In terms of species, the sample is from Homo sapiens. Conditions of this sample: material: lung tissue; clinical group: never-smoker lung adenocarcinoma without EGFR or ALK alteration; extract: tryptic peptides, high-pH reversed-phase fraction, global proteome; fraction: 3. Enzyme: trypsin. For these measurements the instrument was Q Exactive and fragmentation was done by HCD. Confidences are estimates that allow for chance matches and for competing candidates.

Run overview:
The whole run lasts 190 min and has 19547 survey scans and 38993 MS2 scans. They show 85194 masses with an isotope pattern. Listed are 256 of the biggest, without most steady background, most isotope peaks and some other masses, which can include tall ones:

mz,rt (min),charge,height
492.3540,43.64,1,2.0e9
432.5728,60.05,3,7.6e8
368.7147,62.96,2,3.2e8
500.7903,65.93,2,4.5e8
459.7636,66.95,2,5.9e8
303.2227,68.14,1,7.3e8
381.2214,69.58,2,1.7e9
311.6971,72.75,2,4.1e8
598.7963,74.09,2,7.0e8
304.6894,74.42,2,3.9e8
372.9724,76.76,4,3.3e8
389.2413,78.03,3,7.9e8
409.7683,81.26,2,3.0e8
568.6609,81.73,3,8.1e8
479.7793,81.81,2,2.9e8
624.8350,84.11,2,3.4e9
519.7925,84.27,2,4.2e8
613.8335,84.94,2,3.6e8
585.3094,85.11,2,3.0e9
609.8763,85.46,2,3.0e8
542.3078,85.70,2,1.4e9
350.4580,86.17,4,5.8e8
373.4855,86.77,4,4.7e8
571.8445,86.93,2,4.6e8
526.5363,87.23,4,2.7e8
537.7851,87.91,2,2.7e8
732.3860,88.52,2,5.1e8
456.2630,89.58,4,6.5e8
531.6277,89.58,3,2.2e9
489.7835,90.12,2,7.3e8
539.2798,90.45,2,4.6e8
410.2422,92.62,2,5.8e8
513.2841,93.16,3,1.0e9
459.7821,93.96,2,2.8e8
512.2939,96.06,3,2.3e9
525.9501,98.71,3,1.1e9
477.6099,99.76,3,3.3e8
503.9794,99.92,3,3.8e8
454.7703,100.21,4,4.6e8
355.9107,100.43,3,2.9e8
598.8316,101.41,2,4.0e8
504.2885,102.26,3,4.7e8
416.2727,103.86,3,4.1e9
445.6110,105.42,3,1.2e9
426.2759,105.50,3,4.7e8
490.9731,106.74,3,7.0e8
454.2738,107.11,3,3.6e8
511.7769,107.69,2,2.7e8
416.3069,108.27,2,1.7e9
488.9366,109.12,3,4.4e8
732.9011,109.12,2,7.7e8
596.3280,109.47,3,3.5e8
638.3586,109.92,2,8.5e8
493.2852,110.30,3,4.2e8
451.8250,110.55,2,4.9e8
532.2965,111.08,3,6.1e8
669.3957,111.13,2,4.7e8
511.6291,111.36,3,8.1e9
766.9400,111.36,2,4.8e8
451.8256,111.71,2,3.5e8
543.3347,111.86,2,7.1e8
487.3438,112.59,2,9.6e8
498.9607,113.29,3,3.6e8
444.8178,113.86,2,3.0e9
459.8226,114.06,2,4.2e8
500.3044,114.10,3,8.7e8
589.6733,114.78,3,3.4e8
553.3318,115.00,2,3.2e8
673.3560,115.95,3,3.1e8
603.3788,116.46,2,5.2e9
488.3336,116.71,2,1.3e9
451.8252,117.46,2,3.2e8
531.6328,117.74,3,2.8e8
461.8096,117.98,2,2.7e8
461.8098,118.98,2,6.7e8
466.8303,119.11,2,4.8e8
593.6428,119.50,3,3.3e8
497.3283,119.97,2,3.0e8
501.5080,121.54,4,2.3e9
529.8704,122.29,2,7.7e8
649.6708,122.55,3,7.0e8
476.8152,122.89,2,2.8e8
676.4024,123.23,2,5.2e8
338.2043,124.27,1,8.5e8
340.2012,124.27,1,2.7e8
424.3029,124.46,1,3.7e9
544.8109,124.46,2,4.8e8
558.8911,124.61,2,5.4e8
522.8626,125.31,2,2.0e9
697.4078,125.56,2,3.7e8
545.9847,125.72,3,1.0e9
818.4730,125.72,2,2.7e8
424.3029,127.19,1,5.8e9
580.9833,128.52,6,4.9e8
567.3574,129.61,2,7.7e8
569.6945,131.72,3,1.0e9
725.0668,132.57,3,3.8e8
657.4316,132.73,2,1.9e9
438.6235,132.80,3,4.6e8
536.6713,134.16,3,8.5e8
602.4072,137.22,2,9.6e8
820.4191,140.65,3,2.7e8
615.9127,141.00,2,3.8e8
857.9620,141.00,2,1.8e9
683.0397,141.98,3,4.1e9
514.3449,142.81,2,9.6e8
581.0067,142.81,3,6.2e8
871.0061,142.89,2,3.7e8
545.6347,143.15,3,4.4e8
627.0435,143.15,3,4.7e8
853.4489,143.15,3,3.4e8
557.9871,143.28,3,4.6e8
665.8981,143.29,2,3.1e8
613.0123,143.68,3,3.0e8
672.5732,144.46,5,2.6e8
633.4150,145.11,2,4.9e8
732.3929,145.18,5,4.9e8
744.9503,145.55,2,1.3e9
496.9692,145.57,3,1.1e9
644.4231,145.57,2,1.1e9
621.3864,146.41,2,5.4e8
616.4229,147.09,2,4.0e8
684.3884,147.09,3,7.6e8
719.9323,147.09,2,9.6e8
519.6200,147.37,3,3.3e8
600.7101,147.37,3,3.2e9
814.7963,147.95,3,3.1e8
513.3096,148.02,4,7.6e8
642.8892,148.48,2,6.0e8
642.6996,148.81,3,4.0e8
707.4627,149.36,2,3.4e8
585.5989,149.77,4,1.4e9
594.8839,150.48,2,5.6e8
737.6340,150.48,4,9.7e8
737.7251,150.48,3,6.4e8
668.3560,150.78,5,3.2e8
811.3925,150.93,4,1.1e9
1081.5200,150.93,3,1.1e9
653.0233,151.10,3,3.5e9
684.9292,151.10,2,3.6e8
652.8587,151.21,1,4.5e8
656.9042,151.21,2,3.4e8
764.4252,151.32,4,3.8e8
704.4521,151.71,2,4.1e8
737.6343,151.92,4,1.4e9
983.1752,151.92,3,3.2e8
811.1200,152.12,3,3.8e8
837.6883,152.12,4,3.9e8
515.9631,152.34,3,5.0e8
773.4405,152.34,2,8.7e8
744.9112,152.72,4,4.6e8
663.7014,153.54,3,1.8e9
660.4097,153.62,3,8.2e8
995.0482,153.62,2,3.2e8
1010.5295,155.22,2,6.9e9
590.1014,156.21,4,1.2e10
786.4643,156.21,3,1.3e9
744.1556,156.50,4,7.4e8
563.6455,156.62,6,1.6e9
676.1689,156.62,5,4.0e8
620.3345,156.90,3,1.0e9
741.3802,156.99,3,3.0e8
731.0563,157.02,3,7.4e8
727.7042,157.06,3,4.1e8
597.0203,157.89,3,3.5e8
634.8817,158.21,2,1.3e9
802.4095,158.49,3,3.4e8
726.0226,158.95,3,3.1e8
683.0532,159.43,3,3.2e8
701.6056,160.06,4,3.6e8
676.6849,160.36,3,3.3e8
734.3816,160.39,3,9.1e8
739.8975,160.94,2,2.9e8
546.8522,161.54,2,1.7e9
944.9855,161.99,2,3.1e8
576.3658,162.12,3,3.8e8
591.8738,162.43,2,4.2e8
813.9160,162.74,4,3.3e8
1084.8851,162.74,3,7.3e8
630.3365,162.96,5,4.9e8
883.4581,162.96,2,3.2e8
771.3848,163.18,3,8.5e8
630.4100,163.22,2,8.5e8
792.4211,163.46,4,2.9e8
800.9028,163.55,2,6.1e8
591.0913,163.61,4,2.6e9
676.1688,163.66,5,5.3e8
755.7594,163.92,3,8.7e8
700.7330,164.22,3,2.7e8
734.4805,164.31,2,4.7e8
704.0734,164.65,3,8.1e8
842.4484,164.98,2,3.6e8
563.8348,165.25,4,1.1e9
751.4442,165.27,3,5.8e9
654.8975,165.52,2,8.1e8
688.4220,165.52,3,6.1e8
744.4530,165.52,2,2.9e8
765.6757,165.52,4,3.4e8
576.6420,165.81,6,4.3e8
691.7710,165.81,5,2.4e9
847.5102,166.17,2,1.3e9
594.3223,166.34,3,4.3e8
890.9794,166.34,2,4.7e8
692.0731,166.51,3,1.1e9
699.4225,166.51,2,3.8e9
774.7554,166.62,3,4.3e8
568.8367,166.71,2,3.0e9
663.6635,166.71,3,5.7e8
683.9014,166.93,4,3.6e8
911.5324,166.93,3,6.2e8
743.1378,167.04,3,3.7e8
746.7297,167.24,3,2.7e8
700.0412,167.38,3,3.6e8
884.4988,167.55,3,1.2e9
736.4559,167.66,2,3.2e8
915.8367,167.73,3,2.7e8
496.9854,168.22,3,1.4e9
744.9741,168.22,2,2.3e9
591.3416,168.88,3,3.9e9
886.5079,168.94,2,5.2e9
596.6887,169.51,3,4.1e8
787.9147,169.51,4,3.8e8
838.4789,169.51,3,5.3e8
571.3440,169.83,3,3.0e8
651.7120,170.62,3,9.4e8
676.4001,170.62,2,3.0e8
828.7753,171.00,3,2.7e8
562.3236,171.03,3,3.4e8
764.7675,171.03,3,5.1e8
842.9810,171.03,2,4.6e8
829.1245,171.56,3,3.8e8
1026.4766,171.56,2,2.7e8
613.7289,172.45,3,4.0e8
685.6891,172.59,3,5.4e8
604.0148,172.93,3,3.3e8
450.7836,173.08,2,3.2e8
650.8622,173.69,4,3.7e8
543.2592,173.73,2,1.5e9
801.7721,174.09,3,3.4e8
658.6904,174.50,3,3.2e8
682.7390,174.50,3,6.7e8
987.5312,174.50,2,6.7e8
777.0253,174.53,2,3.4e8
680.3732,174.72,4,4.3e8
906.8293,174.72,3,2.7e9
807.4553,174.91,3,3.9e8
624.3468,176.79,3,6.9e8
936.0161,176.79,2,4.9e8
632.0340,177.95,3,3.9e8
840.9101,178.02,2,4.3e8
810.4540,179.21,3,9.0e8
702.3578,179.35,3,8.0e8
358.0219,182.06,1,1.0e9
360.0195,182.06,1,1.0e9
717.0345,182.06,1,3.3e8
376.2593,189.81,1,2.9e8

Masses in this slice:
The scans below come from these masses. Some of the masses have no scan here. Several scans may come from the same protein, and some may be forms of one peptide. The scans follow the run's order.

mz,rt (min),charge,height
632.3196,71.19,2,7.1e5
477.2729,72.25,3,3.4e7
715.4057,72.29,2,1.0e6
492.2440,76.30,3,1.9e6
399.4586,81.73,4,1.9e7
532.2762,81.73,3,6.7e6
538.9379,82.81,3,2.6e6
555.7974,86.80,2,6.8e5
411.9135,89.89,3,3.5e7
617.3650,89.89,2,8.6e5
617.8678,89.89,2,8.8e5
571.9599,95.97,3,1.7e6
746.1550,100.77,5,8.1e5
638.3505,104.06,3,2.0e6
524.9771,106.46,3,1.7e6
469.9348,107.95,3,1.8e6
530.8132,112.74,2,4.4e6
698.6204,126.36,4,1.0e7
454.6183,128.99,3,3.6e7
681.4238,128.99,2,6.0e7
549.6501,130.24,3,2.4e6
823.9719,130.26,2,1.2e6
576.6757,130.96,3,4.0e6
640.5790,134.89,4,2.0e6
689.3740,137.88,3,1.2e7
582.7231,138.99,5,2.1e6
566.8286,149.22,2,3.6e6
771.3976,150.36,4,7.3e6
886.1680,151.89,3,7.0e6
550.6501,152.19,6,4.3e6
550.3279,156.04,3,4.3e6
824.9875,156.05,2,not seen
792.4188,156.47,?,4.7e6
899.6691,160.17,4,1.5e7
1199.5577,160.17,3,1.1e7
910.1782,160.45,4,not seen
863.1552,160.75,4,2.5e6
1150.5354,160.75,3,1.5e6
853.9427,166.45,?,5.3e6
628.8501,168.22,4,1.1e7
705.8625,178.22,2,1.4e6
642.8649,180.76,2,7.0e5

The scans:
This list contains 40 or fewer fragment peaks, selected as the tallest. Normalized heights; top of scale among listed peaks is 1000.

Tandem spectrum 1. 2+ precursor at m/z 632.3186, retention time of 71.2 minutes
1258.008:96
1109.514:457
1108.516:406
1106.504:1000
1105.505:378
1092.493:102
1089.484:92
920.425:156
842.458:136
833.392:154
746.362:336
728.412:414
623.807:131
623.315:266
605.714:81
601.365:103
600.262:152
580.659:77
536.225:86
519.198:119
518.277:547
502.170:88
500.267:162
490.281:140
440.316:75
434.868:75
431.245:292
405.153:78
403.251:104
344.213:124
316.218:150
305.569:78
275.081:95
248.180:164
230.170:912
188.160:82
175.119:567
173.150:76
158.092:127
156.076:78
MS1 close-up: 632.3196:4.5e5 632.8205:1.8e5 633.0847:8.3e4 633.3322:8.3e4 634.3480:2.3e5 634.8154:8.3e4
Peak labels: y1 (175.119); y4 (536.225); y6 (746.362); y7 (833.392); y8 (920.425); b1 (344.213); b2 (431.245); b3 (518.277); b5 (728.412); b6 (842.458); y1-NH3 (158.092); y3-NH3 (405.153); y4-NH3 (519.198); b3-H2O (500.267); a1 (316.218); a2 (403.251); a3 (490.281); precursor-H2O²⁺ (623.315); precursor-NH3²⁺ (623.807); internal-NC[+57.0215] (275.081); cleaved tag (230.170)
Sequence: [+229.1629]-NSSPINC[+57.0215]SR (very strong, 99%)
From: ETS-related transcription factor Elf-2 (ELF2, Q15723)

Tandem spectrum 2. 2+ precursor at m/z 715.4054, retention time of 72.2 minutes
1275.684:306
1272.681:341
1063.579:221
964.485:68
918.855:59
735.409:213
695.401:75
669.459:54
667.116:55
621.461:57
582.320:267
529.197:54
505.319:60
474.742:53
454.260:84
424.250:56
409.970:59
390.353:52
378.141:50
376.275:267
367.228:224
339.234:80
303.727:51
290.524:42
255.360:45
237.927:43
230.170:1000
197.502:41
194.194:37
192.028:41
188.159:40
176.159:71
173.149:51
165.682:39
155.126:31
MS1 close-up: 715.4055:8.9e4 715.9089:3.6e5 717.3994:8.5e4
Peak labels: y1 (376.275); y2 (505.319); y4 (735.409); y7 (1063.579); b1 (367.228); b2 (454.260); b3 (582.320); b4 (695.401); a1 (339.234); cleaved tag (230.170)
Sequence: [+229.1629]-HSQLTEEK[+229.1629] (very strong, 99%)
From: Myosin-11 (MYH11, P35749)

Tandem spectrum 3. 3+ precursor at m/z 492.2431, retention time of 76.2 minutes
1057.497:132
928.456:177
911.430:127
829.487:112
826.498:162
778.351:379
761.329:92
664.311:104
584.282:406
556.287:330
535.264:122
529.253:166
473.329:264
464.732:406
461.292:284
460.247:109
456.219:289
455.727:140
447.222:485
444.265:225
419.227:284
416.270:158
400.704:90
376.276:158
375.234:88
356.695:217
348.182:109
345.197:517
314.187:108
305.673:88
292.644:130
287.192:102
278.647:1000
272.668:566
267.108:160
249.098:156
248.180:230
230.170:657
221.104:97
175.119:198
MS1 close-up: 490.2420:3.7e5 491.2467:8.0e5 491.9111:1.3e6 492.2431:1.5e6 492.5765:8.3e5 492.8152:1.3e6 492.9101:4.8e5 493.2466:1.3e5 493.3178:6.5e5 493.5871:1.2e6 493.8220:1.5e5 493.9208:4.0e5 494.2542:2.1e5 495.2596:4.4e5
Peak labels: y1 (175.119); y3 (375.234); y4 (535.264); y5 (664.311); y6 (778.351); b1 (287.192); b2 (447.222); b3 (584.282); b3²⁺ (292.644); y6-NH3 (761.329); a2 (419.227); a3 (556.287); cleaved tag (230.170)
Sequence: [+229.1629]-GC[+57.0215]HINEC[+57.0215]LSR (very strong, 99%)
From: Prolow-density lipoprotein receptor-related protein 1 (LRP1, Q07954)

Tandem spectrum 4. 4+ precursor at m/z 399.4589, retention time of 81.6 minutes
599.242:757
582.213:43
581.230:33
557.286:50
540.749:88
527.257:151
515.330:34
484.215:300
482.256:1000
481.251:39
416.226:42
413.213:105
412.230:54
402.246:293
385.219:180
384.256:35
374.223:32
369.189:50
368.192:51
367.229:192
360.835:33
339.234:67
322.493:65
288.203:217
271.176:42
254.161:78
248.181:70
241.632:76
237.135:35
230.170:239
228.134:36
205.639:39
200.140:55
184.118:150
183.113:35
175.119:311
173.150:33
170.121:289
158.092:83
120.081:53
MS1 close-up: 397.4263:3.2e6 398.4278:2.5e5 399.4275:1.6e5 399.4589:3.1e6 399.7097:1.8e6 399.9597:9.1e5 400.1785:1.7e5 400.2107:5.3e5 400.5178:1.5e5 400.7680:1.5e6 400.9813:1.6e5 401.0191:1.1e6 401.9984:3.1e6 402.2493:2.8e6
Peak labels: y1 (175.119); y2 (288.203); y3 (402.246); y4 (515.330); y9²⁺ (557.286); b1 (367.229); b1²⁺ (184.118); b2 (482.256); b2²⁺ (241.632); b6³⁺ (322.493); b7²⁺ (540.749); b7³⁺ (360.835); y1-NH3 (158.092); y2-NH3 (271.176); y3-NH3 (385.219); a1 (339.234); internal-LN-CO (200.140); internal-LN (228.134); internal-PR (254.161); internal-DPR (369.189); internal-DPRD (484.215); internal-PRDDD (599.242); cleaved tag (230.170)
Sequence: [+229.1629]-HDPRDDDLNLR (very strong, 99%)
From: Collagen alpha-2(VI) chain (COL6A2, P12110)

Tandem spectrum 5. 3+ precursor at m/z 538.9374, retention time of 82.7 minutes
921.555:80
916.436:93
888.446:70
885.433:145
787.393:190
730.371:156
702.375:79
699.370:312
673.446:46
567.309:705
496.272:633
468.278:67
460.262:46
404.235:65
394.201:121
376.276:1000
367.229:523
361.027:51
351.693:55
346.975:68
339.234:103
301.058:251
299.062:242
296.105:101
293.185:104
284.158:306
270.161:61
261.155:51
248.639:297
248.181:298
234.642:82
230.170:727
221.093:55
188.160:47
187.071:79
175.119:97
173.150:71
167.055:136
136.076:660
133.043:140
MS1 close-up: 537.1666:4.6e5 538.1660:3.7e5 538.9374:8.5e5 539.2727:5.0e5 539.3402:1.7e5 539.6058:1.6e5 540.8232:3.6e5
Peak labels: y1 (376.276); y3 (699.370); y5 (885.433); b1 (367.229); b2 (496.272); b2²⁺ (248.639); b3 (567.309); b3²⁺ (284.158); b4 (730.371); b5 (787.393); b5²⁺ (394.201); b6 (916.436); a1 (339.234); a2 (468.278); a4 (702.375); a6 (888.446); internal-GE (187.071); internal-YG (221.093); C(cam) immonium (133.043); Y immonium (136.076); cleaved tag (230.170)
Sequence: [+229.1629]-HEAYGEC[+57.0215]YK[+229.1629] (very strong, 99%)
From: Collagen alpha-2(VI) chain (COL6A2, P12110)

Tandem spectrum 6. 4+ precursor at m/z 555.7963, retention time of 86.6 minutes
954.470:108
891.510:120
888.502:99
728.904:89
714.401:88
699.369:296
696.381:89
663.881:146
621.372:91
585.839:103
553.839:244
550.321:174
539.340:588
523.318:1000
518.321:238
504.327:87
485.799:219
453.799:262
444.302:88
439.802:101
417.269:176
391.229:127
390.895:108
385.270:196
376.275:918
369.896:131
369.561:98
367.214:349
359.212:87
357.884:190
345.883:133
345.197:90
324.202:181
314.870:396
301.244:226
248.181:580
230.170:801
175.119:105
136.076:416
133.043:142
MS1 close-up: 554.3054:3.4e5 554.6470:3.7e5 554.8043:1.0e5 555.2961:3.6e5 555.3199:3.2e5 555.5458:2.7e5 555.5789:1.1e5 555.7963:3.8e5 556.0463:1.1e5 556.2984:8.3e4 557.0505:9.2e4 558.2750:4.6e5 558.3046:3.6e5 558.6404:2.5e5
Peak labels: y1 (376.275); y2 (539.340); y3 (699.369); b3²⁺ (417.269); b4²⁺ (485.799); b4³⁺ (324.202); b5²⁺ (550.321); b5³⁺ (367.214); b6²⁺ (585.839); b6³⁺ (390.895); a1 (301.244); C(cam) immonium (133.043); Y immonium (136.076); cleaved tag (230.170); b6³⁺+i (391.229)
Sequence: [+229.1629]-VM[+15.9949]K[+229.1629]HEAYGEC[+57.0215]YK[+229.1629] selected as M+2 (very strong, 99%)
From: Collagen alpha-2(VI) chain (COL6A2, P12110)

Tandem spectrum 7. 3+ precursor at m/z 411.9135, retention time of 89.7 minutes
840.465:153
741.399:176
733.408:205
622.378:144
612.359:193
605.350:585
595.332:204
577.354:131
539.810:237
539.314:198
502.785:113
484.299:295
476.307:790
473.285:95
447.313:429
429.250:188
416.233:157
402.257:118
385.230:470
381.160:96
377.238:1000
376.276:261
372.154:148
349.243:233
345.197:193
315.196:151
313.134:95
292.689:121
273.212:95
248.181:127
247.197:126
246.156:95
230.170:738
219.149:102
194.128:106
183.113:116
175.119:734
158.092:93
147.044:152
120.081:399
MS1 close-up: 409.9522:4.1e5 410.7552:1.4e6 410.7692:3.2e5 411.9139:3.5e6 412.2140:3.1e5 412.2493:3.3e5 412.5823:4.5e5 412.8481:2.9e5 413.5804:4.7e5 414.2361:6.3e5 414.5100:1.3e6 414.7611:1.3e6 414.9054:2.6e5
Peak labels: y1 (175.119); y3 (402.257); y5²⁺ (315.196); y7²⁺ (429.250); b1 (377.238); b2 (476.307); b3 (605.350); b4 (733.408); y1-NH3 (158.092); y3-NH3 (385.230); y4-NH3 (484.299); y5-NH3 (612.359); y6-NH3 (741.399); y7-NH3 (840.465); a1 (349.243); a3 (577.354); F immonium (120.081); cleaved tag (230.170)
Sequence: [+229.1629]-FVEQVARR (very strong, 99%)
From: Collagen alpha-2(VI) chain (COL6A2, P12110)

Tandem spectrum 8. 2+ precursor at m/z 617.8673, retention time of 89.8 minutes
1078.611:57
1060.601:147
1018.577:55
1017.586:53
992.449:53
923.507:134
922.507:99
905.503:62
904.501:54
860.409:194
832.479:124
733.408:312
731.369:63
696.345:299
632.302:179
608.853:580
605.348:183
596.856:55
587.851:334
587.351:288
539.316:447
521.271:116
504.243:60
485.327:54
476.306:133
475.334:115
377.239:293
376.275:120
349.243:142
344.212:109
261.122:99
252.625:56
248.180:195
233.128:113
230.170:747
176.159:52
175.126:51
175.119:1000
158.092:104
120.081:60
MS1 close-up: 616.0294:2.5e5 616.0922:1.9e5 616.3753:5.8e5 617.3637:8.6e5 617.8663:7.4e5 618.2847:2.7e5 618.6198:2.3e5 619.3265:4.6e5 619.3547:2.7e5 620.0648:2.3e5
Peak labels: y1 (175.119); b1 (377.239); b2 (476.306); b3 (605.348); b4 (733.408); b5 (832.479); y1-NH3 (158.092); a1 (349.243); precursor-NH3²⁺ (608.853); F immonium (120.081); cleaved tag (230.170)
Sequence: [+229.1629]-FVEQVARR selected as M+1 (very strong, 99%)
From: Collagen alpha-2(VI) chain (COL6A2, P12110)

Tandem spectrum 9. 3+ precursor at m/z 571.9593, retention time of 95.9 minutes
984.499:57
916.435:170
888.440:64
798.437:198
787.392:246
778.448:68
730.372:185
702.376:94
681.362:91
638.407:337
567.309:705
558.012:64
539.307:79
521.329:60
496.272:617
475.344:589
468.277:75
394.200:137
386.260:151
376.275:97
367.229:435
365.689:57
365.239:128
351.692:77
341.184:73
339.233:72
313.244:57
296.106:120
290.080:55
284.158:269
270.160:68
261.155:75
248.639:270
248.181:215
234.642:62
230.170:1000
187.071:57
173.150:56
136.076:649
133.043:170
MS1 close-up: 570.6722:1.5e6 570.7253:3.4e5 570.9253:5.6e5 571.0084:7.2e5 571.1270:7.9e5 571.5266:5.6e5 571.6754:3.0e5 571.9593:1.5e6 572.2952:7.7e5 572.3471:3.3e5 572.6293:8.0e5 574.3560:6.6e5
Compared with scan 5, the neutral mass is about 99.07 Da heavier. Shared peaks include that scan's b2, b2²⁺, b3, b3²⁺, b4, b5, b5²⁺ and b6. Moved by the same mass: that scan's y1 to 475.344 (y2 here), y3 to 798.437 (y4 here), y5 to 984.499 (y6 here).
Peak labels: y2 (475.344); y3 (638.407); y4 (798.437); y6 (984.499); b1 (367.229); b2 (496.272); b2²⁺ (248.639); b3 (567.309); b3²⁺ (284.158); b4 (730.372); b4²⁺ (365.689); b5 (787.392); b5²⁺ (394.200); b6 (916.435); a1 (339.233); a2 (468.277); a4 (702.376); a6 (888.440); internal-GE (187.071); internal-EC[+57.0215] (290.080); internal-YK[+229.1629] (521.329); internal-C[+57.0215]YK[+229.1629] (681.362); C(cam) immonium (133.043); Y immonium (136.076); cleaved tag (230.170)
Sequence: [+229.1629]-HEAYGEC[+57.0215]YK[+229.1629]V (very strong, 99%)
From: Collagen alpha-2(VI) chain (COL6A2, P12110)

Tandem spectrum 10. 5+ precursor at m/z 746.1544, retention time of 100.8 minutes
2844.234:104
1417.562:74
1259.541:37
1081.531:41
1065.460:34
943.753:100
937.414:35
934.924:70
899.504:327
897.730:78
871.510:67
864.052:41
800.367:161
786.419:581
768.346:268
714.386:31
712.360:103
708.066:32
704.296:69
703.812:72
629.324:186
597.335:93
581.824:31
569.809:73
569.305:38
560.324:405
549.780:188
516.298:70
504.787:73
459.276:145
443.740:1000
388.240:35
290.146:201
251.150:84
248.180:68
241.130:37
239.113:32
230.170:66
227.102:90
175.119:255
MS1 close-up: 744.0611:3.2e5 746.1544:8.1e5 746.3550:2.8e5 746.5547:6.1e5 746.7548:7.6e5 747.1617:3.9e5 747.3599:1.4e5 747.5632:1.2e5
Peak labels: y1 (175.119); y2 (290.146); y5 (629.324); y7²⁺ (443.740); y9²⁺ (549.780); y14²⁺ (800.367); y17²⁺ (934.924); y20³⁺ (768.346); y23³⁺ (864.052); y24³⁺ (897.730); b2 (388.240); b3 (459.276); b4 (560.324); b6 (786.419); b7 (899.504); b9²⁺ (569.305); y9-NH3 (1081.531); a7 (871.510); internal-PE (227.102); internal-HT (239.113); internal-LH (251.150); cleaved tag (230.170)
Sequence: [+229.1629]-GTATPELHTATDYRDGPDGNSNEPDTRPLEDR (strong, 90%)
From: A-kinase anchor protein 13 (AKAP13, Q12802)

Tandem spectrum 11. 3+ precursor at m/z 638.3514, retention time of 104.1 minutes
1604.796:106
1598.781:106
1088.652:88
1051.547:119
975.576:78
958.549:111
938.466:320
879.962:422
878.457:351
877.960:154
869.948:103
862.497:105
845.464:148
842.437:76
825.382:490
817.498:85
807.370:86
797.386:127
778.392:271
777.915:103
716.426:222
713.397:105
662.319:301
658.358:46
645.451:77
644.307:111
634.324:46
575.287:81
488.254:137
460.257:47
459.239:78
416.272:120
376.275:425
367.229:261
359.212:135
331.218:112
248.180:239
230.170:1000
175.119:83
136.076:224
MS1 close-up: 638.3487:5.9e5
Peak labels: y1 (376.275); y4²⁺ (367.229); y5 (862.497); y6 (975.576); y7 (1088.652); y10²⁺ (713.397); y11²⁺ (777.915); b1 (359.212); b2 (488.254); b3 (575.287); b4 (662.319); b5 (825.382); b6 (938.466); b7 (1051.547); y4-NH3 (716.426); y5-NH3 (845.464); y6-NH3 (958.549); b4-H2O (644.307); b5-H2O (807.370); a1 (331.218); a2 (460.257); a4 (634.324); a5 (797.386); Y immonium (136.076); cleaved tag (230.170)
Sequence: [+229.1629]-EESSYILESNRK[+229.1629] (very strong, 99%)
From: Protein RUFY3 (RUFY3, Q7L099)

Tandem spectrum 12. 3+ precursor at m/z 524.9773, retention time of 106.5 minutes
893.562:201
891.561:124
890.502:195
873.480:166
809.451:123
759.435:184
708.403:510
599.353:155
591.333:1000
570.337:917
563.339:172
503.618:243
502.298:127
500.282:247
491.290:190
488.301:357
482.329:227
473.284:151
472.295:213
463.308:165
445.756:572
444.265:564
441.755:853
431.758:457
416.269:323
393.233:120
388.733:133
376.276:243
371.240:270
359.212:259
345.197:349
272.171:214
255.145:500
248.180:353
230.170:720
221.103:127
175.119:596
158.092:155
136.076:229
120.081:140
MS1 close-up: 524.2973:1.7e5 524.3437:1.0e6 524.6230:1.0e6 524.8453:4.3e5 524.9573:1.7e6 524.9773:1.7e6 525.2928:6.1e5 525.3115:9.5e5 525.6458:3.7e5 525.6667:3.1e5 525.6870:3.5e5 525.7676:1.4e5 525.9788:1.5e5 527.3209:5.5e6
Peak labels: y1 (175.119); y4 (473.284); y5 (570.337); b4²⁺ (388.733); b5 (890.502); b5²⁺ (445.756); b6²⁺ (502.298); y1-NH3 (158.092); b2-NH3 (482.329); b4-NH3 (759.435); b5-NH3 (873.480); Y immonium (136.076); cleaved tag (230.170)
Sequence: [+229.1629]-RIYNNIPANLR (very strong, 99%)
From: ATP-dependent clpX-like chaperone, mitochondrial (CLPX, O76031)

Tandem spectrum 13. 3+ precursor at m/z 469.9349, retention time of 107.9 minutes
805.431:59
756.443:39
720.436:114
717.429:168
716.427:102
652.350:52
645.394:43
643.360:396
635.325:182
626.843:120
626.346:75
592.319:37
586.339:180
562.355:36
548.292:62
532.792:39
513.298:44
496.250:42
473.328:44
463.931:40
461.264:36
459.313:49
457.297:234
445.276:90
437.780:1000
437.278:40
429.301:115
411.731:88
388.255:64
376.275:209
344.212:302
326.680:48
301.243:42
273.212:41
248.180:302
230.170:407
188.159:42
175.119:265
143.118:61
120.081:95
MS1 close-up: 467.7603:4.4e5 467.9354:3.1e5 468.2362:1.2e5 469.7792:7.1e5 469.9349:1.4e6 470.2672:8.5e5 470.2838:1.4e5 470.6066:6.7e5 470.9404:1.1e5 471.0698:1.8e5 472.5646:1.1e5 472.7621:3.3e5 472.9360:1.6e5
Peak labels: y1 (175.119); y5 (652.350); y5²⁺ (326.680); y7²⁺ (411.731); y9²⁺ (532.792); b1 (344.212); b2 (457.297); b3 (586.339); b4 (643.360); b5 (756.443); y3-NH3 (461.264); y4-NH3 (548.292); y5-NH3 (635.325); y7-NH3 (805.431); a2 (429.301); precursor-H2O³⁺ (463.931); F immonium (120.081); cleaved tag (230.170)
Sequence: [+229.1629]-NLQ[+0.9840]GISSFRR (very strong, 99%)
From: Collagen alpha-2(VI) chain (COL6A2, P12110)

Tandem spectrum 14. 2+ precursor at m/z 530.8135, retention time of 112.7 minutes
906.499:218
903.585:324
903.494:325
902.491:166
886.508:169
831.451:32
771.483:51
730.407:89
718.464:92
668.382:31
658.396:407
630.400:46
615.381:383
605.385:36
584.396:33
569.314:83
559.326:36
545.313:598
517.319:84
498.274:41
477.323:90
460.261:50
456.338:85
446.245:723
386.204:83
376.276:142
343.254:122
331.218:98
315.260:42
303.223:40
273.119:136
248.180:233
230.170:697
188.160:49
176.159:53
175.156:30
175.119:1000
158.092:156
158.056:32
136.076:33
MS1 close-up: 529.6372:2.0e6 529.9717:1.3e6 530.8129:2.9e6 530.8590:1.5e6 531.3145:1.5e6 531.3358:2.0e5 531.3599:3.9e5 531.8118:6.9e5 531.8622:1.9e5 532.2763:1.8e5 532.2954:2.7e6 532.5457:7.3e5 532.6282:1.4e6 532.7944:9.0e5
Peak labels: y1 (175.119); y5 (615.381); y6 (730.407); b1 (331.218); b2 (446.245); b3 (545.313); b4 (658.396); b5 (771.483); b6 (886.508); y1-NH3 (158.092); y2-NH3 (273.119); y3-NH3 (386.204); a1 (303.223); a3 (517.319); a4 (630.400); cleaved tag (230.170)
Sequence: [+229.1629]-TDVILDR (very strong, 99%)
From: Normal mucosa of esophagus-specific gene 1 protein (NMES1, Q9C002)

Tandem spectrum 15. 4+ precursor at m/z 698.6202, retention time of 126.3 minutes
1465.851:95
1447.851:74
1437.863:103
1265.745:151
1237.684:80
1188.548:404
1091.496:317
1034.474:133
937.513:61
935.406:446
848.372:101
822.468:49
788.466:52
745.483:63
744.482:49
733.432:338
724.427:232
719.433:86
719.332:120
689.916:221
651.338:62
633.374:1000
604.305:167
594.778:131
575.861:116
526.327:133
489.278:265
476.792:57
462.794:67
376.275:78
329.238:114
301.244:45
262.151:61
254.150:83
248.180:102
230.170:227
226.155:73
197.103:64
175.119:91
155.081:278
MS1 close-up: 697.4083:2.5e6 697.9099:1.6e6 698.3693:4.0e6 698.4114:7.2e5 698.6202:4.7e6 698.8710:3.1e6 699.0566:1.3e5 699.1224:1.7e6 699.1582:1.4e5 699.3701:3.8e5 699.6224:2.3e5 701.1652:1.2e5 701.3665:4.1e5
Peak labels: y1 (175.119); y2 (262.151); y4 (489.278); y5 (604.305); y6 (719.332); y7 (848.372); y8 (935.406); y9 (1034.474); y10 (1091.496); y11 (1188.548); y11²⁺ (594.778); b1 (329.238); b6²⁺ (476.792); b7²⁺ (526.327); b8²⁺ (575.861); b9 (1265.745); b9²⁺ (633.374); b10²⁺ (689.916); b11 (1465.851); b11²⁺ (733.432); b5-NH3 (822.468); b11-H2O (1447.851); b11-H2O²⁺ (724.427); a1 (301.244); a11 (1437.863); internal-PG (155.081); internal-PGV (254.150); cleaved tag (230.170)
Sequence: [+229.1629]-VPREQIVVDLSHPGVSEDDQVSR selected as M+1 (very strong, 99%)
From: UDP-glucose 6-dehydrogenase (UGDH, O60701)

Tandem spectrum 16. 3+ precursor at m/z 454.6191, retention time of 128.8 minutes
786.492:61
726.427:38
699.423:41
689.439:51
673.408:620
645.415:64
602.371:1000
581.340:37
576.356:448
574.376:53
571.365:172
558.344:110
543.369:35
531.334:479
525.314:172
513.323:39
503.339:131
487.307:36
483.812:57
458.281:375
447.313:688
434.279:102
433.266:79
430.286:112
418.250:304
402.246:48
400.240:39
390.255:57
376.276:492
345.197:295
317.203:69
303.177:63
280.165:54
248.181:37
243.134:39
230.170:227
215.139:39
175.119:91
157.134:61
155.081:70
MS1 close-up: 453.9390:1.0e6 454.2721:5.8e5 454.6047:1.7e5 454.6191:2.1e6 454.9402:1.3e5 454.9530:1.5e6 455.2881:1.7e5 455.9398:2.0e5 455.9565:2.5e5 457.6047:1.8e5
Peak labels: y1 (376.276); y2 (447.313); y3 (576.356); y4 (689.439); b1 (317.203); b2 (418.250); b3 (531.334); b4 (602.371); b5 (673.408); b6 (786.492); y2-NH3 (430.286); y3-H2O (558.344); y3-NH3²⁺ (280.165); b2-H2O (400.240); b3-H2O (513.323); a2 (390.255); a3 (503.339); a4 (574.376); a5 (645.415); internal-TI (215.139); internal-LE (243.134); cleaved tag (230.170)
Sequence: [+229.1629]-STIAALEAK[+229.1629] (very strong, 99%)
From: Myosin-11 (MYH11, P35749)

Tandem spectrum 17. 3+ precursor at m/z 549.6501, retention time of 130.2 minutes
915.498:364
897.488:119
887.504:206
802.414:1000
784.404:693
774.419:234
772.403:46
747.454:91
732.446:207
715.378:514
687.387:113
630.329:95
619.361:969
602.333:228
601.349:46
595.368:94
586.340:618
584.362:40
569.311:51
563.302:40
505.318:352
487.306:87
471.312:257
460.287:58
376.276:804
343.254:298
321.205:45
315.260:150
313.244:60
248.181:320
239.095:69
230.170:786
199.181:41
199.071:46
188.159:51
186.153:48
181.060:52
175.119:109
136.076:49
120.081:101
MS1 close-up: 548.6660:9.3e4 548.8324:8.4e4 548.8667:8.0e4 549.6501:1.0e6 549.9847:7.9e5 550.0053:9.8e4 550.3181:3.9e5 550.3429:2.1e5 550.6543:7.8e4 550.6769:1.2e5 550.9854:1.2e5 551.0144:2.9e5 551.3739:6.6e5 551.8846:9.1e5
Peak labels: y1 (376.276); y2 (505.318); y3 (619.361); y4 (732.446); b1 (343.254); b2 (471.312); b3 (586.340); b4 (715.378); b5 (802.414); b6 (915.498); y2-H2O (487.306); y3-H2O (601.349); y3-NH3 (602.333); b3-NH3 (569.311); b5-H2O (784.404); b6-H2O (897.488); a1 (315.260); a4 (687.387); a5 (774.419); a6 (887.504); cleaved tag (230.170)
Sequence: [+229.1629]-IQDESLINEK[+229.1629] (very strong, 99%)
From: Serine/threonine-protein phosphatase 6 regulatory ankyrin repeat subunit B (ANKRD44, Q8N8A2)

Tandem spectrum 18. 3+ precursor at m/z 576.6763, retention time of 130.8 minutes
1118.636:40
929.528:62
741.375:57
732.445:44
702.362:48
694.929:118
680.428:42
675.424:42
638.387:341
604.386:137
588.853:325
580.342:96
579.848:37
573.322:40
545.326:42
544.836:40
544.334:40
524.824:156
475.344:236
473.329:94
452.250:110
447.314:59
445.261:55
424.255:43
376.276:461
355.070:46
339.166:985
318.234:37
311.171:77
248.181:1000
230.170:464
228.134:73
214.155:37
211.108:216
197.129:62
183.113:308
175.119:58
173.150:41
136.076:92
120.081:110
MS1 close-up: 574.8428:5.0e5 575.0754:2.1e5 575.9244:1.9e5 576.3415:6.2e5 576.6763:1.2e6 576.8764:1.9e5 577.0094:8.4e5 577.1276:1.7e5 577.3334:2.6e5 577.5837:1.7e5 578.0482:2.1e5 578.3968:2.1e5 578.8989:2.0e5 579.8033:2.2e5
Peak labels: none made
Sequence: unknown

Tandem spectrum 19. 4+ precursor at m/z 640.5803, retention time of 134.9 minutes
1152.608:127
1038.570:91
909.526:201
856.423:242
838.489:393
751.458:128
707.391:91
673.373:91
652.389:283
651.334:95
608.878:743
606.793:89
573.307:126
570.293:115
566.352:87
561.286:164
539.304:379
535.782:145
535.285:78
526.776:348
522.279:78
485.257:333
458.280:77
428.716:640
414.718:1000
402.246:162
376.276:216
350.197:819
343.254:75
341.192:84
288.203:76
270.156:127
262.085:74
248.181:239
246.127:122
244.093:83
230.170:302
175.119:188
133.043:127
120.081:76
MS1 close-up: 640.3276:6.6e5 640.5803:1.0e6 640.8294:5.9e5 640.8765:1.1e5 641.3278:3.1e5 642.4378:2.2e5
Peak labels: y1 (175.119); y2 (288.203); y3 (402.246); y4 (539.304); y4²⁺ (270.156); y5 (652.389); y6 (751.458); y7 (838.489); y8 (909.526); y9 (1038.570); y10 (1152.608); b2 (458.280); b3 (573.307); y4-NH3 (522.279); b6-CH4SO (856.423); C(cam) immonium (133.043); cleaved tag (230.170)
Sequence: [+229.1629]-VEDM[+15.9949]AELTC[+57.0215]LNEASVLHNLR (strong, 90%)
From: Myosin-11 (MYH11, P35749)

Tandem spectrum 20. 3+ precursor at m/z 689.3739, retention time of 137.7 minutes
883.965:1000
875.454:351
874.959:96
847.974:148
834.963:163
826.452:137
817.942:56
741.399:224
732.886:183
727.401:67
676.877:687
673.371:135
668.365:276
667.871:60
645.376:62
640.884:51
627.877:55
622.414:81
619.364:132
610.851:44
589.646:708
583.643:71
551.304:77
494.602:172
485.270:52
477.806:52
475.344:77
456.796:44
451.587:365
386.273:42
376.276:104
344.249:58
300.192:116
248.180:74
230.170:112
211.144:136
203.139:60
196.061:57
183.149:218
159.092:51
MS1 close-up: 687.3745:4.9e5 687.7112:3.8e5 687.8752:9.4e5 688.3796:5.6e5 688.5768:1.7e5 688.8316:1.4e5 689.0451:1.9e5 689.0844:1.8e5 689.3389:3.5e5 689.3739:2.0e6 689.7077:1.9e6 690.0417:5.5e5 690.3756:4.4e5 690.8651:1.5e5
Peak labels: y2 (203.139); y3 (300.192); b1 (386.273); b6²⁺ (477.806); b9²⁺ (619.364); b10²⁺ (676.877); b11²⁺ (741.399); b13²⁺ (826.452); b14²⁺ (883.965); b9-NH3²⁺ (610.851); b10-H2O²⁺ (667.871); b10-NH3²⁺ (668.365); b11-NH3²⁺ (732.886); b13-NH3²⁺ (817.942); b14-H2O²⁺ (874.959); b14-NH3²⁺ (875.454); internal-PL-CO (183.149); internal-PL (211.144); cleaved tag (230.170)
Sequence: [+229.1629]-RELLGRGPEDEIGDPLA (very strong, 99%)
From: Prolow-density lipoprotein receptor-related protein 1 (LRP1, Q07954)

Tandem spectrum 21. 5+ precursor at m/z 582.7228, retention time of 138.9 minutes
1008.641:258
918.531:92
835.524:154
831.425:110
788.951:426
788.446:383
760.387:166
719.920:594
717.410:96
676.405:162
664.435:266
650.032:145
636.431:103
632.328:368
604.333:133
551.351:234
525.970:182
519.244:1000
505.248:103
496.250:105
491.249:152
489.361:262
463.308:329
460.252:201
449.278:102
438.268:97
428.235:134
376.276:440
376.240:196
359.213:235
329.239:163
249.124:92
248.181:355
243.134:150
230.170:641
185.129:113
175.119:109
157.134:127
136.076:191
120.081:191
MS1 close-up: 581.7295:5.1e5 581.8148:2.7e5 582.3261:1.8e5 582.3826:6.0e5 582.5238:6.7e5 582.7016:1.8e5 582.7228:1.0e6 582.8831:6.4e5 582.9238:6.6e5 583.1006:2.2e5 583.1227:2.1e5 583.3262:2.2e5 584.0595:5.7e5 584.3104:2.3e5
Peak labels: y1 (376.276); y2 (489.361); y5²⁺ (449.278); y9²⁺ (676.405); y10²⁺ (719.920); y11²⁺ (788.446); y11³⁺ (525.970); y13²⁺ (918.531); b1 (359.213); b2 (519.244); b3 (632.328); b4 (760.387); b5 (831.425); a2 (491.249); a3 (604.333); internal-AL-CO (157.134); internal-AL (185.129); internal-LE (243.134); F immonium (120.081); cleaved tag (230.170); y11²⁺+i (788.951)
Sequence: [+229.1629]-EC[+57.0215]LQALEFLHSNQVIHRDIK[+229.1629] selected as M+1 (very strong, 99%)
From: Serine/threonine-protein kinase PAK 1 (PAK1, Q13153)

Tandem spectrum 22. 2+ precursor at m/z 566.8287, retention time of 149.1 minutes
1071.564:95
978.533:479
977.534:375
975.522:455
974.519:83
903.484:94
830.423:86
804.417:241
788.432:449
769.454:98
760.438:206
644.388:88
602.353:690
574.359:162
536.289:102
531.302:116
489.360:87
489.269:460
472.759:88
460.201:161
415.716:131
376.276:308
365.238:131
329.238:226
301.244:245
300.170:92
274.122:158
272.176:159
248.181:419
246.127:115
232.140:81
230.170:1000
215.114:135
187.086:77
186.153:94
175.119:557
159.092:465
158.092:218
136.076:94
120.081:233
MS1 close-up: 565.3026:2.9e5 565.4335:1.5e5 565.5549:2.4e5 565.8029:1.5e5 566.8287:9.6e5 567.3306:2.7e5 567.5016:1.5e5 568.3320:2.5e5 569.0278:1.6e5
Peak labels: y1 (175.119); y2 (232.140); y4 (531.302); y5 (644.388); y6 (804.417); b1 (329.238); b2 (489.269); b3 (602.353); b4 (788.432); y1-NH3 (158.092); y2-NH3 (215.114); a1 (301.244); a3 (574.359); a4 (760.438); internal-C[+57.0215]L-CO (246.127); internal-LW-CO (272.176); internal-C[+57.0215]L (274.122); internal-LW (300.170); internal-C[+57.0215]LW (460.201); W immonium (159.092); cleaved tag (230.170)
Sequence: [+229.1629]-VC[+57.0215]LWIGR (very strong, 99%)
From: Prolow-density lipoprotein receptor-related protein 1 (LRP1, Q07954)

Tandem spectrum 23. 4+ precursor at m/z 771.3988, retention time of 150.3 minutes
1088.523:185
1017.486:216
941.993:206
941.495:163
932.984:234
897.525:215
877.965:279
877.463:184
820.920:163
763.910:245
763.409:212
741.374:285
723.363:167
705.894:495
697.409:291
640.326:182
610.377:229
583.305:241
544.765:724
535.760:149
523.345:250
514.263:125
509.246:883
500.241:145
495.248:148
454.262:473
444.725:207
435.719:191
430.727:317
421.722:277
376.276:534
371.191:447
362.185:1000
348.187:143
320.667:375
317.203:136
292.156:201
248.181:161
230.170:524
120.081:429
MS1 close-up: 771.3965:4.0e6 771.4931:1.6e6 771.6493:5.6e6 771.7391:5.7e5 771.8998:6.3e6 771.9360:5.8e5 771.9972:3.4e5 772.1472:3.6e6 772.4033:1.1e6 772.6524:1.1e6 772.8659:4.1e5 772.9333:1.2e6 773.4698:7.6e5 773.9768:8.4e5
Peak labels: y1 (376.276); y2 (523.345); y3 (610.377); y4 (697.409); y6 (897.525); y10²⁺ (705.894); y11²⁺ (763.409); y12²⁺ (820.920); y13²⁺ (877.463); y14²⁺ (941.495); b1 (317.203); b2 (454.262); b3 (583.305); b3²⁺ (292.156); b4 (640.326); b4²⁺ (320.667); b5 (741.374); b5²⁺ (371.191); b6²⁺ (444.725); b7 (1017.486); b7²⁺ (509.246); b8 (1088.523); b8²⁺ (544.765); y14-NH3²⁺ (932.984); b5-H2O (723.363); b5-H2O²⁺ (362.185); b6-H2O²⁺ (435.719); b7-H2O²⁺ (500.241); b8-H2O²⁺ (535.760); internal-DERI (514.263); F immonium (120.081); cleaved tag (230.170); y11²⁺+i (763.910); y13²⁺+i (877.965); y14²⁺+i (941.993)
Sequence: [+229.1629]-SHEGTFEAIQLDDERIDSLSSFK[+229.1629] (very strong, 99%)
From: Collagen alpha-2(VI) chain (COL6A2, P12110)

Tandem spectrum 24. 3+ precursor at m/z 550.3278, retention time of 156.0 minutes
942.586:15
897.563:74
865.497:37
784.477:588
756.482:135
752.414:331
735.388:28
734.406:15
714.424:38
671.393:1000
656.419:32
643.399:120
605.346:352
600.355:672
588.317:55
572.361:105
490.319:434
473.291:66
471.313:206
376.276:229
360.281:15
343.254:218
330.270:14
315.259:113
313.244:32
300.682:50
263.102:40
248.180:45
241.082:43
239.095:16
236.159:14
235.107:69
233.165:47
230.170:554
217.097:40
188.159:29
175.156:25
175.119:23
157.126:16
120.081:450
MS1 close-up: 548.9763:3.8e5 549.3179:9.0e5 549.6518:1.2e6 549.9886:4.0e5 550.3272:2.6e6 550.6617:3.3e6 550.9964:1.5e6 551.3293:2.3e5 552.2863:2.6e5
Peak labels: y1 (376.276); y2 (490.319); y3 (605.346); y4 (752.414); y5 (865.497); b1 (343.254); b2 (471.313); b3 (600.355); b4 (671.393); b5 (784.477); b6 (897.563); y2-NH3 (473.291); y3-NH3 (588.317); y4-H2O (734.406); y4-NH3 (735.388); a1 (315.259); a3 (572.361); a4 (643.399); a5 (756.482); internal-FD-CO (235.107); internal-FD (263.102); F immonium (120.081); cleaved tag (230.170)
Sequence: [+229.1629]-IQEALIFDNK[+229.1629] (very strong, 99%)
From: Alpha-actinin-4 (ACTN4, O43707) (or a close relative)

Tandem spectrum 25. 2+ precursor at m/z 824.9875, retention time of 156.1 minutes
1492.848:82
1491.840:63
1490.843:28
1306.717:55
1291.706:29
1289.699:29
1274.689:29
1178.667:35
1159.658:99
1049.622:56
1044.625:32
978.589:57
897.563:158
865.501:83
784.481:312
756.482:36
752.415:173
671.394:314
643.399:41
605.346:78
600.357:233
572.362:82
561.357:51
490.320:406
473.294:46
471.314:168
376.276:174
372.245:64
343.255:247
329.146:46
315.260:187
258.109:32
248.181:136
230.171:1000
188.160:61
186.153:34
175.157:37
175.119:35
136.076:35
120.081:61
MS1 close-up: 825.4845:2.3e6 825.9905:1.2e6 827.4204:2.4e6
The same neutral mass as scan 24, at another charge and at about the same time. The peaks in common include scan 24's b4, b5, b6, y1, y2, y3, y4 and y5.
Peak labels: y1 (376.276); y2 (490.320); y3 (605.346); y4 (752.415); y5 (865.501); y6 (978.589); y7 (1049.622); y8 (1178.667); y9 (1306.717); b1 (343.255); b2 (471.314); b3 (600.357); b4 (671.394); b5 (784.481); b6 (897.563); b7 (1044.625); b8 (1159.658); y2-NH3 (473.294); y9-NH3 (1289.699); a1 (315.260); a3 (572.362); a4 (643.399); a5 (756.482); internal-QE (258.109); internal-QEA (329.146); F immonium (120.081); cleaved tag (230.171)
Sequence: [+229.1629]-IQEALIFDNK[+229.1629] (very strong, 99%)
From: Alpha-actinin-4 (ACTN4, O43707) (or a close relative)

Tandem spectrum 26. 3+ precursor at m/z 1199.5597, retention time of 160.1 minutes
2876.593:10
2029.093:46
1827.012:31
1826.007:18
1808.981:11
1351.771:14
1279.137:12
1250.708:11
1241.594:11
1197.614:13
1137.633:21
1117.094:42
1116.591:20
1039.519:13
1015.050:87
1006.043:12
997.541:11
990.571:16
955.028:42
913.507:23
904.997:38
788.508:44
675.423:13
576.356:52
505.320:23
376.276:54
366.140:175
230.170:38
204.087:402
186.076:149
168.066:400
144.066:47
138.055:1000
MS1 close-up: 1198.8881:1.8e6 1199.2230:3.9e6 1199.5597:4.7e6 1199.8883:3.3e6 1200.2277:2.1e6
Peak labels: y1 (376.276); y2 (505.320); y3 (576.356); y4 (675.423); y5 (788.508); y7 (990.571); y8 (1137.633); y9 (1250.708); y10 (1351.771); HexNAc fragment (138.055); HexNAc fragment (144.066); HexNAc-2H2O (168.066); HexNAc-H2O (186.076); HexNAc (204.087); HexHexNAc (366.140); Y0²⁺ (913.507); Y1²⁺ (1015.050); Y2²⁺ (1116.591); Y3²⁺ (1197.614); Y0 (1826.007); Y1 (2029.093); cleaved tag (230.170); Y2²⁺+i (1117.094); Y0+i (1827.012)
Sequence: [+229.1629]-NMTLFSDLVAEK[+229.1629] carrying about 1769 Da of N-glycan of unsettled composition, taking the precursor as the M+2 isotope peak (strong, 90%)
From: Collagen alpha-2(VI) chain (COL6A2, P12110)

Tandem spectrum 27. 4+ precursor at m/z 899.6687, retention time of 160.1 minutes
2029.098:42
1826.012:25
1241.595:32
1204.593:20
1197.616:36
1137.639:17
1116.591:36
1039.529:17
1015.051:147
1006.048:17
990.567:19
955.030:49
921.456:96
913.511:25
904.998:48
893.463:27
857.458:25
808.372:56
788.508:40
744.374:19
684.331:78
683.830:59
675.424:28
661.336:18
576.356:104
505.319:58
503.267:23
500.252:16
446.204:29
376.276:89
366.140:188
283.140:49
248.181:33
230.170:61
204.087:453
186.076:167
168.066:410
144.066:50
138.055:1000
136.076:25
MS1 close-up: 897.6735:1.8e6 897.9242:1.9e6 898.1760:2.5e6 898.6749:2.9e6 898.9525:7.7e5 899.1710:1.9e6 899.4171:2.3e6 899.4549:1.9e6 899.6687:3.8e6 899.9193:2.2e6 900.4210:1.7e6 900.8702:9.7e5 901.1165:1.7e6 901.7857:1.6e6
Peak labels: y1 (376.276); y2 (505.319); y3 (576.356); y4 (675.424); y5 (788.508); y7 (990.567); y8 (1137.639); HexNAc fragment (138.055); HexNAc fragment (144.066); HexNAc-2H2O (168.066); HexNAc-H2O (186.076); HexNAc (204.087); HexHexNAc (366.140); Y0²⁺ (913.511); Y1²⁺ (1015.051); Y2²⁺ (1116.591); Y3²⁺ (1197.616); Y0 (1826.012); Y1 (2029.098); cleaved tag (230.170)
Sequence: [+229.1629]-NMTLFSDLVAEK[+229.1629] carrying about 1769 Da of N-glycan of unsettled composition, taking the precursor as the M+1 isotope peak (strong, 90%)
From: Collagen alpha-2(VI) chain (COL6A2, P12110)

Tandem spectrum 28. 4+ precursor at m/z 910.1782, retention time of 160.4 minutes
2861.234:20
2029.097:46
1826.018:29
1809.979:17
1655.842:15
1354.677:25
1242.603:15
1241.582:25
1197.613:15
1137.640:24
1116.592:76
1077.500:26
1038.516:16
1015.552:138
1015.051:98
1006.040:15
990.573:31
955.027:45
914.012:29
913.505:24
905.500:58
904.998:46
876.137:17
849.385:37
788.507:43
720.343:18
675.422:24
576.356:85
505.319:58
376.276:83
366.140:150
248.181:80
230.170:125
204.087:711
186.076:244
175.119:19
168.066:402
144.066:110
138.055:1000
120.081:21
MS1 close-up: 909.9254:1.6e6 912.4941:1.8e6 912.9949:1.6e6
Peak labels: y1 (376.276); y2 (505.319); y3 (576.356); y4 (675.422); y5 (788.507); y7 (990.573); y8 (1137.640); b7 (1038.516); HexNAc fragment (138.055); HexNAc fragment (144.066); HexNAc-2H2O (168.066); HexNAc-H2O (186.076); HexNAc (204.087); HexHexNAc (366.140); Y0²⁺ (913.505); Y1²⁺ (1015.051); Y2²⁺ (1116.592); Y3²⁺ (1197.613); Y0 (1826.018); Y1 (2029.097); F immonium (120.081); cleaved tag (230.170); Y0²⁺+i (914.012); Y1²⁺+i (1015.552)
Sequence: [+229.1629]-NMTLFSDLVAEK[+229.1629], glycosylated (about 1810 Da of glycan, composition uncertain), taking the precursor as the M+2 isotope peak (strong, 90%)
From: Collagen alpha-2(VI) chain (COL6A2, P12110)

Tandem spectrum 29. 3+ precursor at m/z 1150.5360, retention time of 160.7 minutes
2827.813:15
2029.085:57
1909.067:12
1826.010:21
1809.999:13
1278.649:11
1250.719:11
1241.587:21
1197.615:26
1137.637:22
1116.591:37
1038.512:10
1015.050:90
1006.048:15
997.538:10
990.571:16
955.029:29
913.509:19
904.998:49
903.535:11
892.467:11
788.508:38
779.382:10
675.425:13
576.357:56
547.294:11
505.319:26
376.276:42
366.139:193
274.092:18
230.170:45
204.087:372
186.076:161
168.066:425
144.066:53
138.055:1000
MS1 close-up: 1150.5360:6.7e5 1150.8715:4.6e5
Peak labels: y1 (376.276); y2 (505.319); y3 (576.357); y4 (675.425); y5 (788.508); y6 (903.535); y7 (990.571); y8 (1137.637); y9 (1250.719); b7 (1038.512); HexNAc fragment (138.055); HexNAc fragment (144.066); HexNAc-2H2O (168.066); HexNAc-H2O (186.076); HexNAc (204.087); HexHexNAc (366.139); Y0²⁺ (913.509); Y1²⁺ (1015.050); Y2²⁺ (1116.591); Y3²⁺ (1197.615); Y4²⁺ (1278.649); Y0 (1826.010); Y1 (2029.085); cleaved tag (230.170)
Sequence: [+229.1629]-N[+1622.5816]MTLFSDLVAEK[+229.1629] selected as M+1 (strong, 90%)
From: Collagen alpha-2(VI) chain (COL6A2, P12110)

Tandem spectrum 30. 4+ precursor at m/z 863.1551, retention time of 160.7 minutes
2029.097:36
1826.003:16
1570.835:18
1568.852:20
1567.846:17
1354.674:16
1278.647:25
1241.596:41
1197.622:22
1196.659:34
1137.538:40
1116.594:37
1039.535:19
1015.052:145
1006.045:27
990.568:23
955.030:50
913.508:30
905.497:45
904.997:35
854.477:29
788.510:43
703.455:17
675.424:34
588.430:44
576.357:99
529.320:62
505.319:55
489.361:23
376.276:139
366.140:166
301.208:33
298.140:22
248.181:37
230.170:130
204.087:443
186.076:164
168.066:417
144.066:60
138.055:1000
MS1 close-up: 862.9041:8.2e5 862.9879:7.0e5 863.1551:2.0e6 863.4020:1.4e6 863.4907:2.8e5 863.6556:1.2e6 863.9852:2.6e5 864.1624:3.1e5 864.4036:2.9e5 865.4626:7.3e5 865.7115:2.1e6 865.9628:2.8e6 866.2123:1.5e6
Peak labels: y1 (376.276); y2 (505.319); y3 (576.357); y4 (675.424); y5 (788.510); y7 (990.568); HexNAc fragment (138.055); HexNAc fragment (144.066); HexNAc-2H2O (168.066); HexNAc-H2O (186.076); HexNAc (204.087); HexHexNAc (366.140); Y0²⁺ (913.508); Y1²⁺ (1015.052); Y2²⁺ (1116.594); Y3²⁺ (1197.622); Y4²⁺ (1278.647); Y0 (1826.003); Y1 (2029.097); cleaved tag (230.170)
Sequence: [+229.1629]-N[+1622.5816]MTLFSDLVAEK[+229.1629] selected as M+1 (strong, 90%)
From: Collagen alpha-2(VI) chain (COL6A2, P12110)

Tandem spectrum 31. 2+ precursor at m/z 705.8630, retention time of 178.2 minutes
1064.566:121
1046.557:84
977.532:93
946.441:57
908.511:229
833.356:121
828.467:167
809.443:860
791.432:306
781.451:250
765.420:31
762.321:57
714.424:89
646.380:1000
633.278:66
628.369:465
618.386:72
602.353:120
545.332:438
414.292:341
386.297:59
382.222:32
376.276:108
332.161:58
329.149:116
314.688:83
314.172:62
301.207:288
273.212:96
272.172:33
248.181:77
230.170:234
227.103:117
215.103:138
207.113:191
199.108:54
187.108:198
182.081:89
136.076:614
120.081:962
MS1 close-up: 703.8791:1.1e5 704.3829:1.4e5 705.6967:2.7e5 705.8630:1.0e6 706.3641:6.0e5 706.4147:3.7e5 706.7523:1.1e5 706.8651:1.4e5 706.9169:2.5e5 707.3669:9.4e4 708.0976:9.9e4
Peak labels: y1 (182.081); y2 (329.149); b1 (301.207); b2 (414.292); b3 (545.332); b4 (646.380); b5 (809.443); b6 (908.511); b4-H2O (628.369); b5-H2O (791.432); b7-H2O (977.532); b8-H2O (1064.566); a1 (273.212); a2 (386.297); a4 (618.386); a5 (781.451); internal-VS (187.108); F immonium (120.081); Y immonium (136.076); cleaved tag (230.170)
Sequence: [+229.1629]-AIMTYVSSFY (very strong, 99%)
From: Alpha-actinin-4 (ACTN4, O43707) (or a close relative)

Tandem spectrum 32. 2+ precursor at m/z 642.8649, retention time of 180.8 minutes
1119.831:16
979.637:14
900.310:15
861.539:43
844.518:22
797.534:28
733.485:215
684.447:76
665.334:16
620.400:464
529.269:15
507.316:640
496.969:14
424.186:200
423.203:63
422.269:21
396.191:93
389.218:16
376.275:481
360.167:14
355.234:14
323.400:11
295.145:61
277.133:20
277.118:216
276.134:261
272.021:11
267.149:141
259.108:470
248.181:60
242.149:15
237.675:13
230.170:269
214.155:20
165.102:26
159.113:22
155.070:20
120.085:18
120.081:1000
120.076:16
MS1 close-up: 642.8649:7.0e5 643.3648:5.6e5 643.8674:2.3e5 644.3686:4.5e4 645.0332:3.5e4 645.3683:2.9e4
Peak labels: y1 (376.275); y2 (507.316); y3 (620.400); y4 (733.485); y5 (861.539); b2 (277.118); b3 (424.186); b5 (665.334); y5-NH3 (844.518); b2-H2O (259.108); a3 (396.191); internal-QL-CO (214.155); internal-QL (242.149); internal-FF-CO (267.149); internal-FQ (276.134); internal-FF (295.145); internal-QLL (355.234); internal-FQL (389.218); internal-FFQ (423.203); F immonium (120.081); cleaved tag (230.170)
Sequence: [+42.0106]-SFFQLLMK[+229.1629] (very strong, 99%)
From: Normal mucosa of esophagus-specific gene 1 protein (NMES1, Q9C002)

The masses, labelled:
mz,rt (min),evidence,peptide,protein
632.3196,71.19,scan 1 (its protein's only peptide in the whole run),[+229.1629]-NSSPINC[+57.0215]SR,ELF2 (rests on one peptide)
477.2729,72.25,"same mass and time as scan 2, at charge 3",[+229.1629]-HSQLTEEK[+229.1629],MYH11
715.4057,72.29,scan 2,[+229.1629]-HSQLTEEK[+229.1629],MYH11
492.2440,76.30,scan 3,[+229.1629]-GC[+57.0215]HINEC[+57.0215]LSR,LRP1
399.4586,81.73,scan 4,[+229.1629]-HDPRDDDLNLR,COL6A2
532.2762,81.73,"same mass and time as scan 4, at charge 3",[+229.1629]-HDPRDDDLNLR,COL6A2
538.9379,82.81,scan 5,[+229.1629]-HEAYGEC[+57.0215]YK[+229.1629],COL6A2
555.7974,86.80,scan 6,[+229.1629]-VM[+15.9949]K[+229.1629]HEAYGEC[+57.0215]YK[+229.1629] selected as M+2,COL6A2
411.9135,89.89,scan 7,[+229.1629]-FVEQVARR,COL6A2
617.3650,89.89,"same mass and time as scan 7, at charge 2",[+229.1629]-FVEQVARR,COL6A2
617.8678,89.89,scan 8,[+229.1629]-FVEQVARR selected as M+1,COL6A2
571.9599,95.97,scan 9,[+229.1629]-HEAYGEC[+57.0215]YK[+229.1629]V,COL6A2
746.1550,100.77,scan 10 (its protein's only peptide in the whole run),[+229.1629]-GTATPELHTATDYRDGPDGNSNEPDTRPLEDR,AKAP13 (rests on one peptide)
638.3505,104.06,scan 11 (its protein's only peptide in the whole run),[+229.1629]-EESSYILESNRK[+229.1629],RUFY3 (rests on one peptide)
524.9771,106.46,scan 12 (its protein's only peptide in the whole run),[+229.1629]-RIYNNIPANLR,CLPX (rests on one peptide)
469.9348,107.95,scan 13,[+229.1629]-NLQ[+0.9840]GISSFRR,COL6A2
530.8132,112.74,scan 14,[+229.1629]-TDVILDR,NMES1
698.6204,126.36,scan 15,[+229.1629]-VPREQIVVDLSHPGVSEDDQVSR selected as M+1,UGDH
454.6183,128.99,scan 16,[+229.1629]-STIAALEAK[+229.1629],MYH11
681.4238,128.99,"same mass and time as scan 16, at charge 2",[+229.1629]-STIAALEAK[+229.1629],MYH11
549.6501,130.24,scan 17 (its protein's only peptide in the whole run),[+229.1629]-IQDESLINEK[+229.1629],ANKRD44 (rests on one peptide)
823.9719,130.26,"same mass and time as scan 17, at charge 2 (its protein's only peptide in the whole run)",[+229.1629]-IQDESLINEK[+229.1629],ANKRD44 (rests on one peptide)
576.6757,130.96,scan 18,unlabelled,-
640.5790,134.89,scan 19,[+229.1629]-VEDM[+15.9949]AELTC[+57.0215]LNEASVLHNLR,MYH11
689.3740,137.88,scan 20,[+229.1629]-RELLGRGPEDEIGDPLA,LRP1
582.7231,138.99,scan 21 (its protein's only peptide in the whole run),[+229.1629]-EC[+57.0215]LQALEFLHSNQVIHRDIK[+229.1629] selected as M+1,PAK1 (rests on one peptide)
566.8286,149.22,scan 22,[+229.1629]-VC[+57.0215]LWIGR,LRP1
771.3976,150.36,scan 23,[+229.1629]-SHEGTFEAIQLDDERIDSLSSFK[+229.1629],COL6A2
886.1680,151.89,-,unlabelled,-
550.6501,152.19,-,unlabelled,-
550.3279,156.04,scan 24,[+229.1629]-IQEALIFDNK[+229.1629],ACTN4 (or a close relative)
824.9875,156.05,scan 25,[+229.1629]-IQEALIFDNK[+229.1629],ACTN4 (or a close relative)
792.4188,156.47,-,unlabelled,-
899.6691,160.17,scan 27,"[+229.1629]-NMTLFSDLVAEK[+229.1629] carrying about 1769 Da of N-glycan of unsettled composition, taking the precursor as the M+1 isotope peak",COL6A2
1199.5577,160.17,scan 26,"[+229.1629]-NMTLFSDLVAEK[+229.1629] with an N-glycan of about 1769 Da, composition not settled, taking the precursor as the M+2 isotope peak",COL6A2
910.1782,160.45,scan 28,"[+229.1629]-NMTLFSDLVAEK[+229.1629], glycosylated (about 1810 Da of glycan, composition uncertain), taking the precursor as the M+2 isotope peak",COL6A2
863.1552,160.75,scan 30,[+229.1629]-N[+1622.5816]MTLFSDLVAEK[+229.1629] selected as M+1,COL6A2
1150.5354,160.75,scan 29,[+229.1629]-N[+1622.5816]MTLFSDLVAEK[+229.1629] selected as M+1,COL6A2
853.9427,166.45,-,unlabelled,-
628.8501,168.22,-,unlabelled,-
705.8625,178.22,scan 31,[+229.1629]-AIMTYVSSFY,ACTN4 (or a close relative)
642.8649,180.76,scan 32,[+42.0106]-SFFQLLMK[+229.1629],NMES1

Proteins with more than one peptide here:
- Scans 2, 16 and 19: 3 peptides of Myosin-11 (MYH11, P35749). These scans cover residues 87-106, 882-889 and 1814-1822 of its 1972 residues.
- Scans 3, 20 and 22: 3 peptides of Prolow-density lipoprotein receptor-related protein 1 (LRP1, Q07954). These scans cover residues 2938-2947, 3708-3714 and 4528-4544 of its 4544 residues.
- Scans 4, 5, 6, 7, 8, 9, 13, 23, 26, 27, 28, 29 and 30: 8 peptides of Collagen alpha-2(VI) chain (COL6A2, P12110). These scans cover residues 121-130, 237-249, 666-688, 735-745, 785-796 and 855-862 of its 1019 residues.
- Scans 14 and 32: 2 peptides of Normal mucosa of esophagus-specific gene 1 protein (NMES1, Q9C002). These scans cover residues 2-9 and 38-44 of its 83 residues.
- Scans 24, 25 and 31: 2 peptides of Alpha-actinin-4 (ACTN4, O43707). These scans cover residues 256-265 and 714-723 of its 911 residues. Each could also come from a close relative.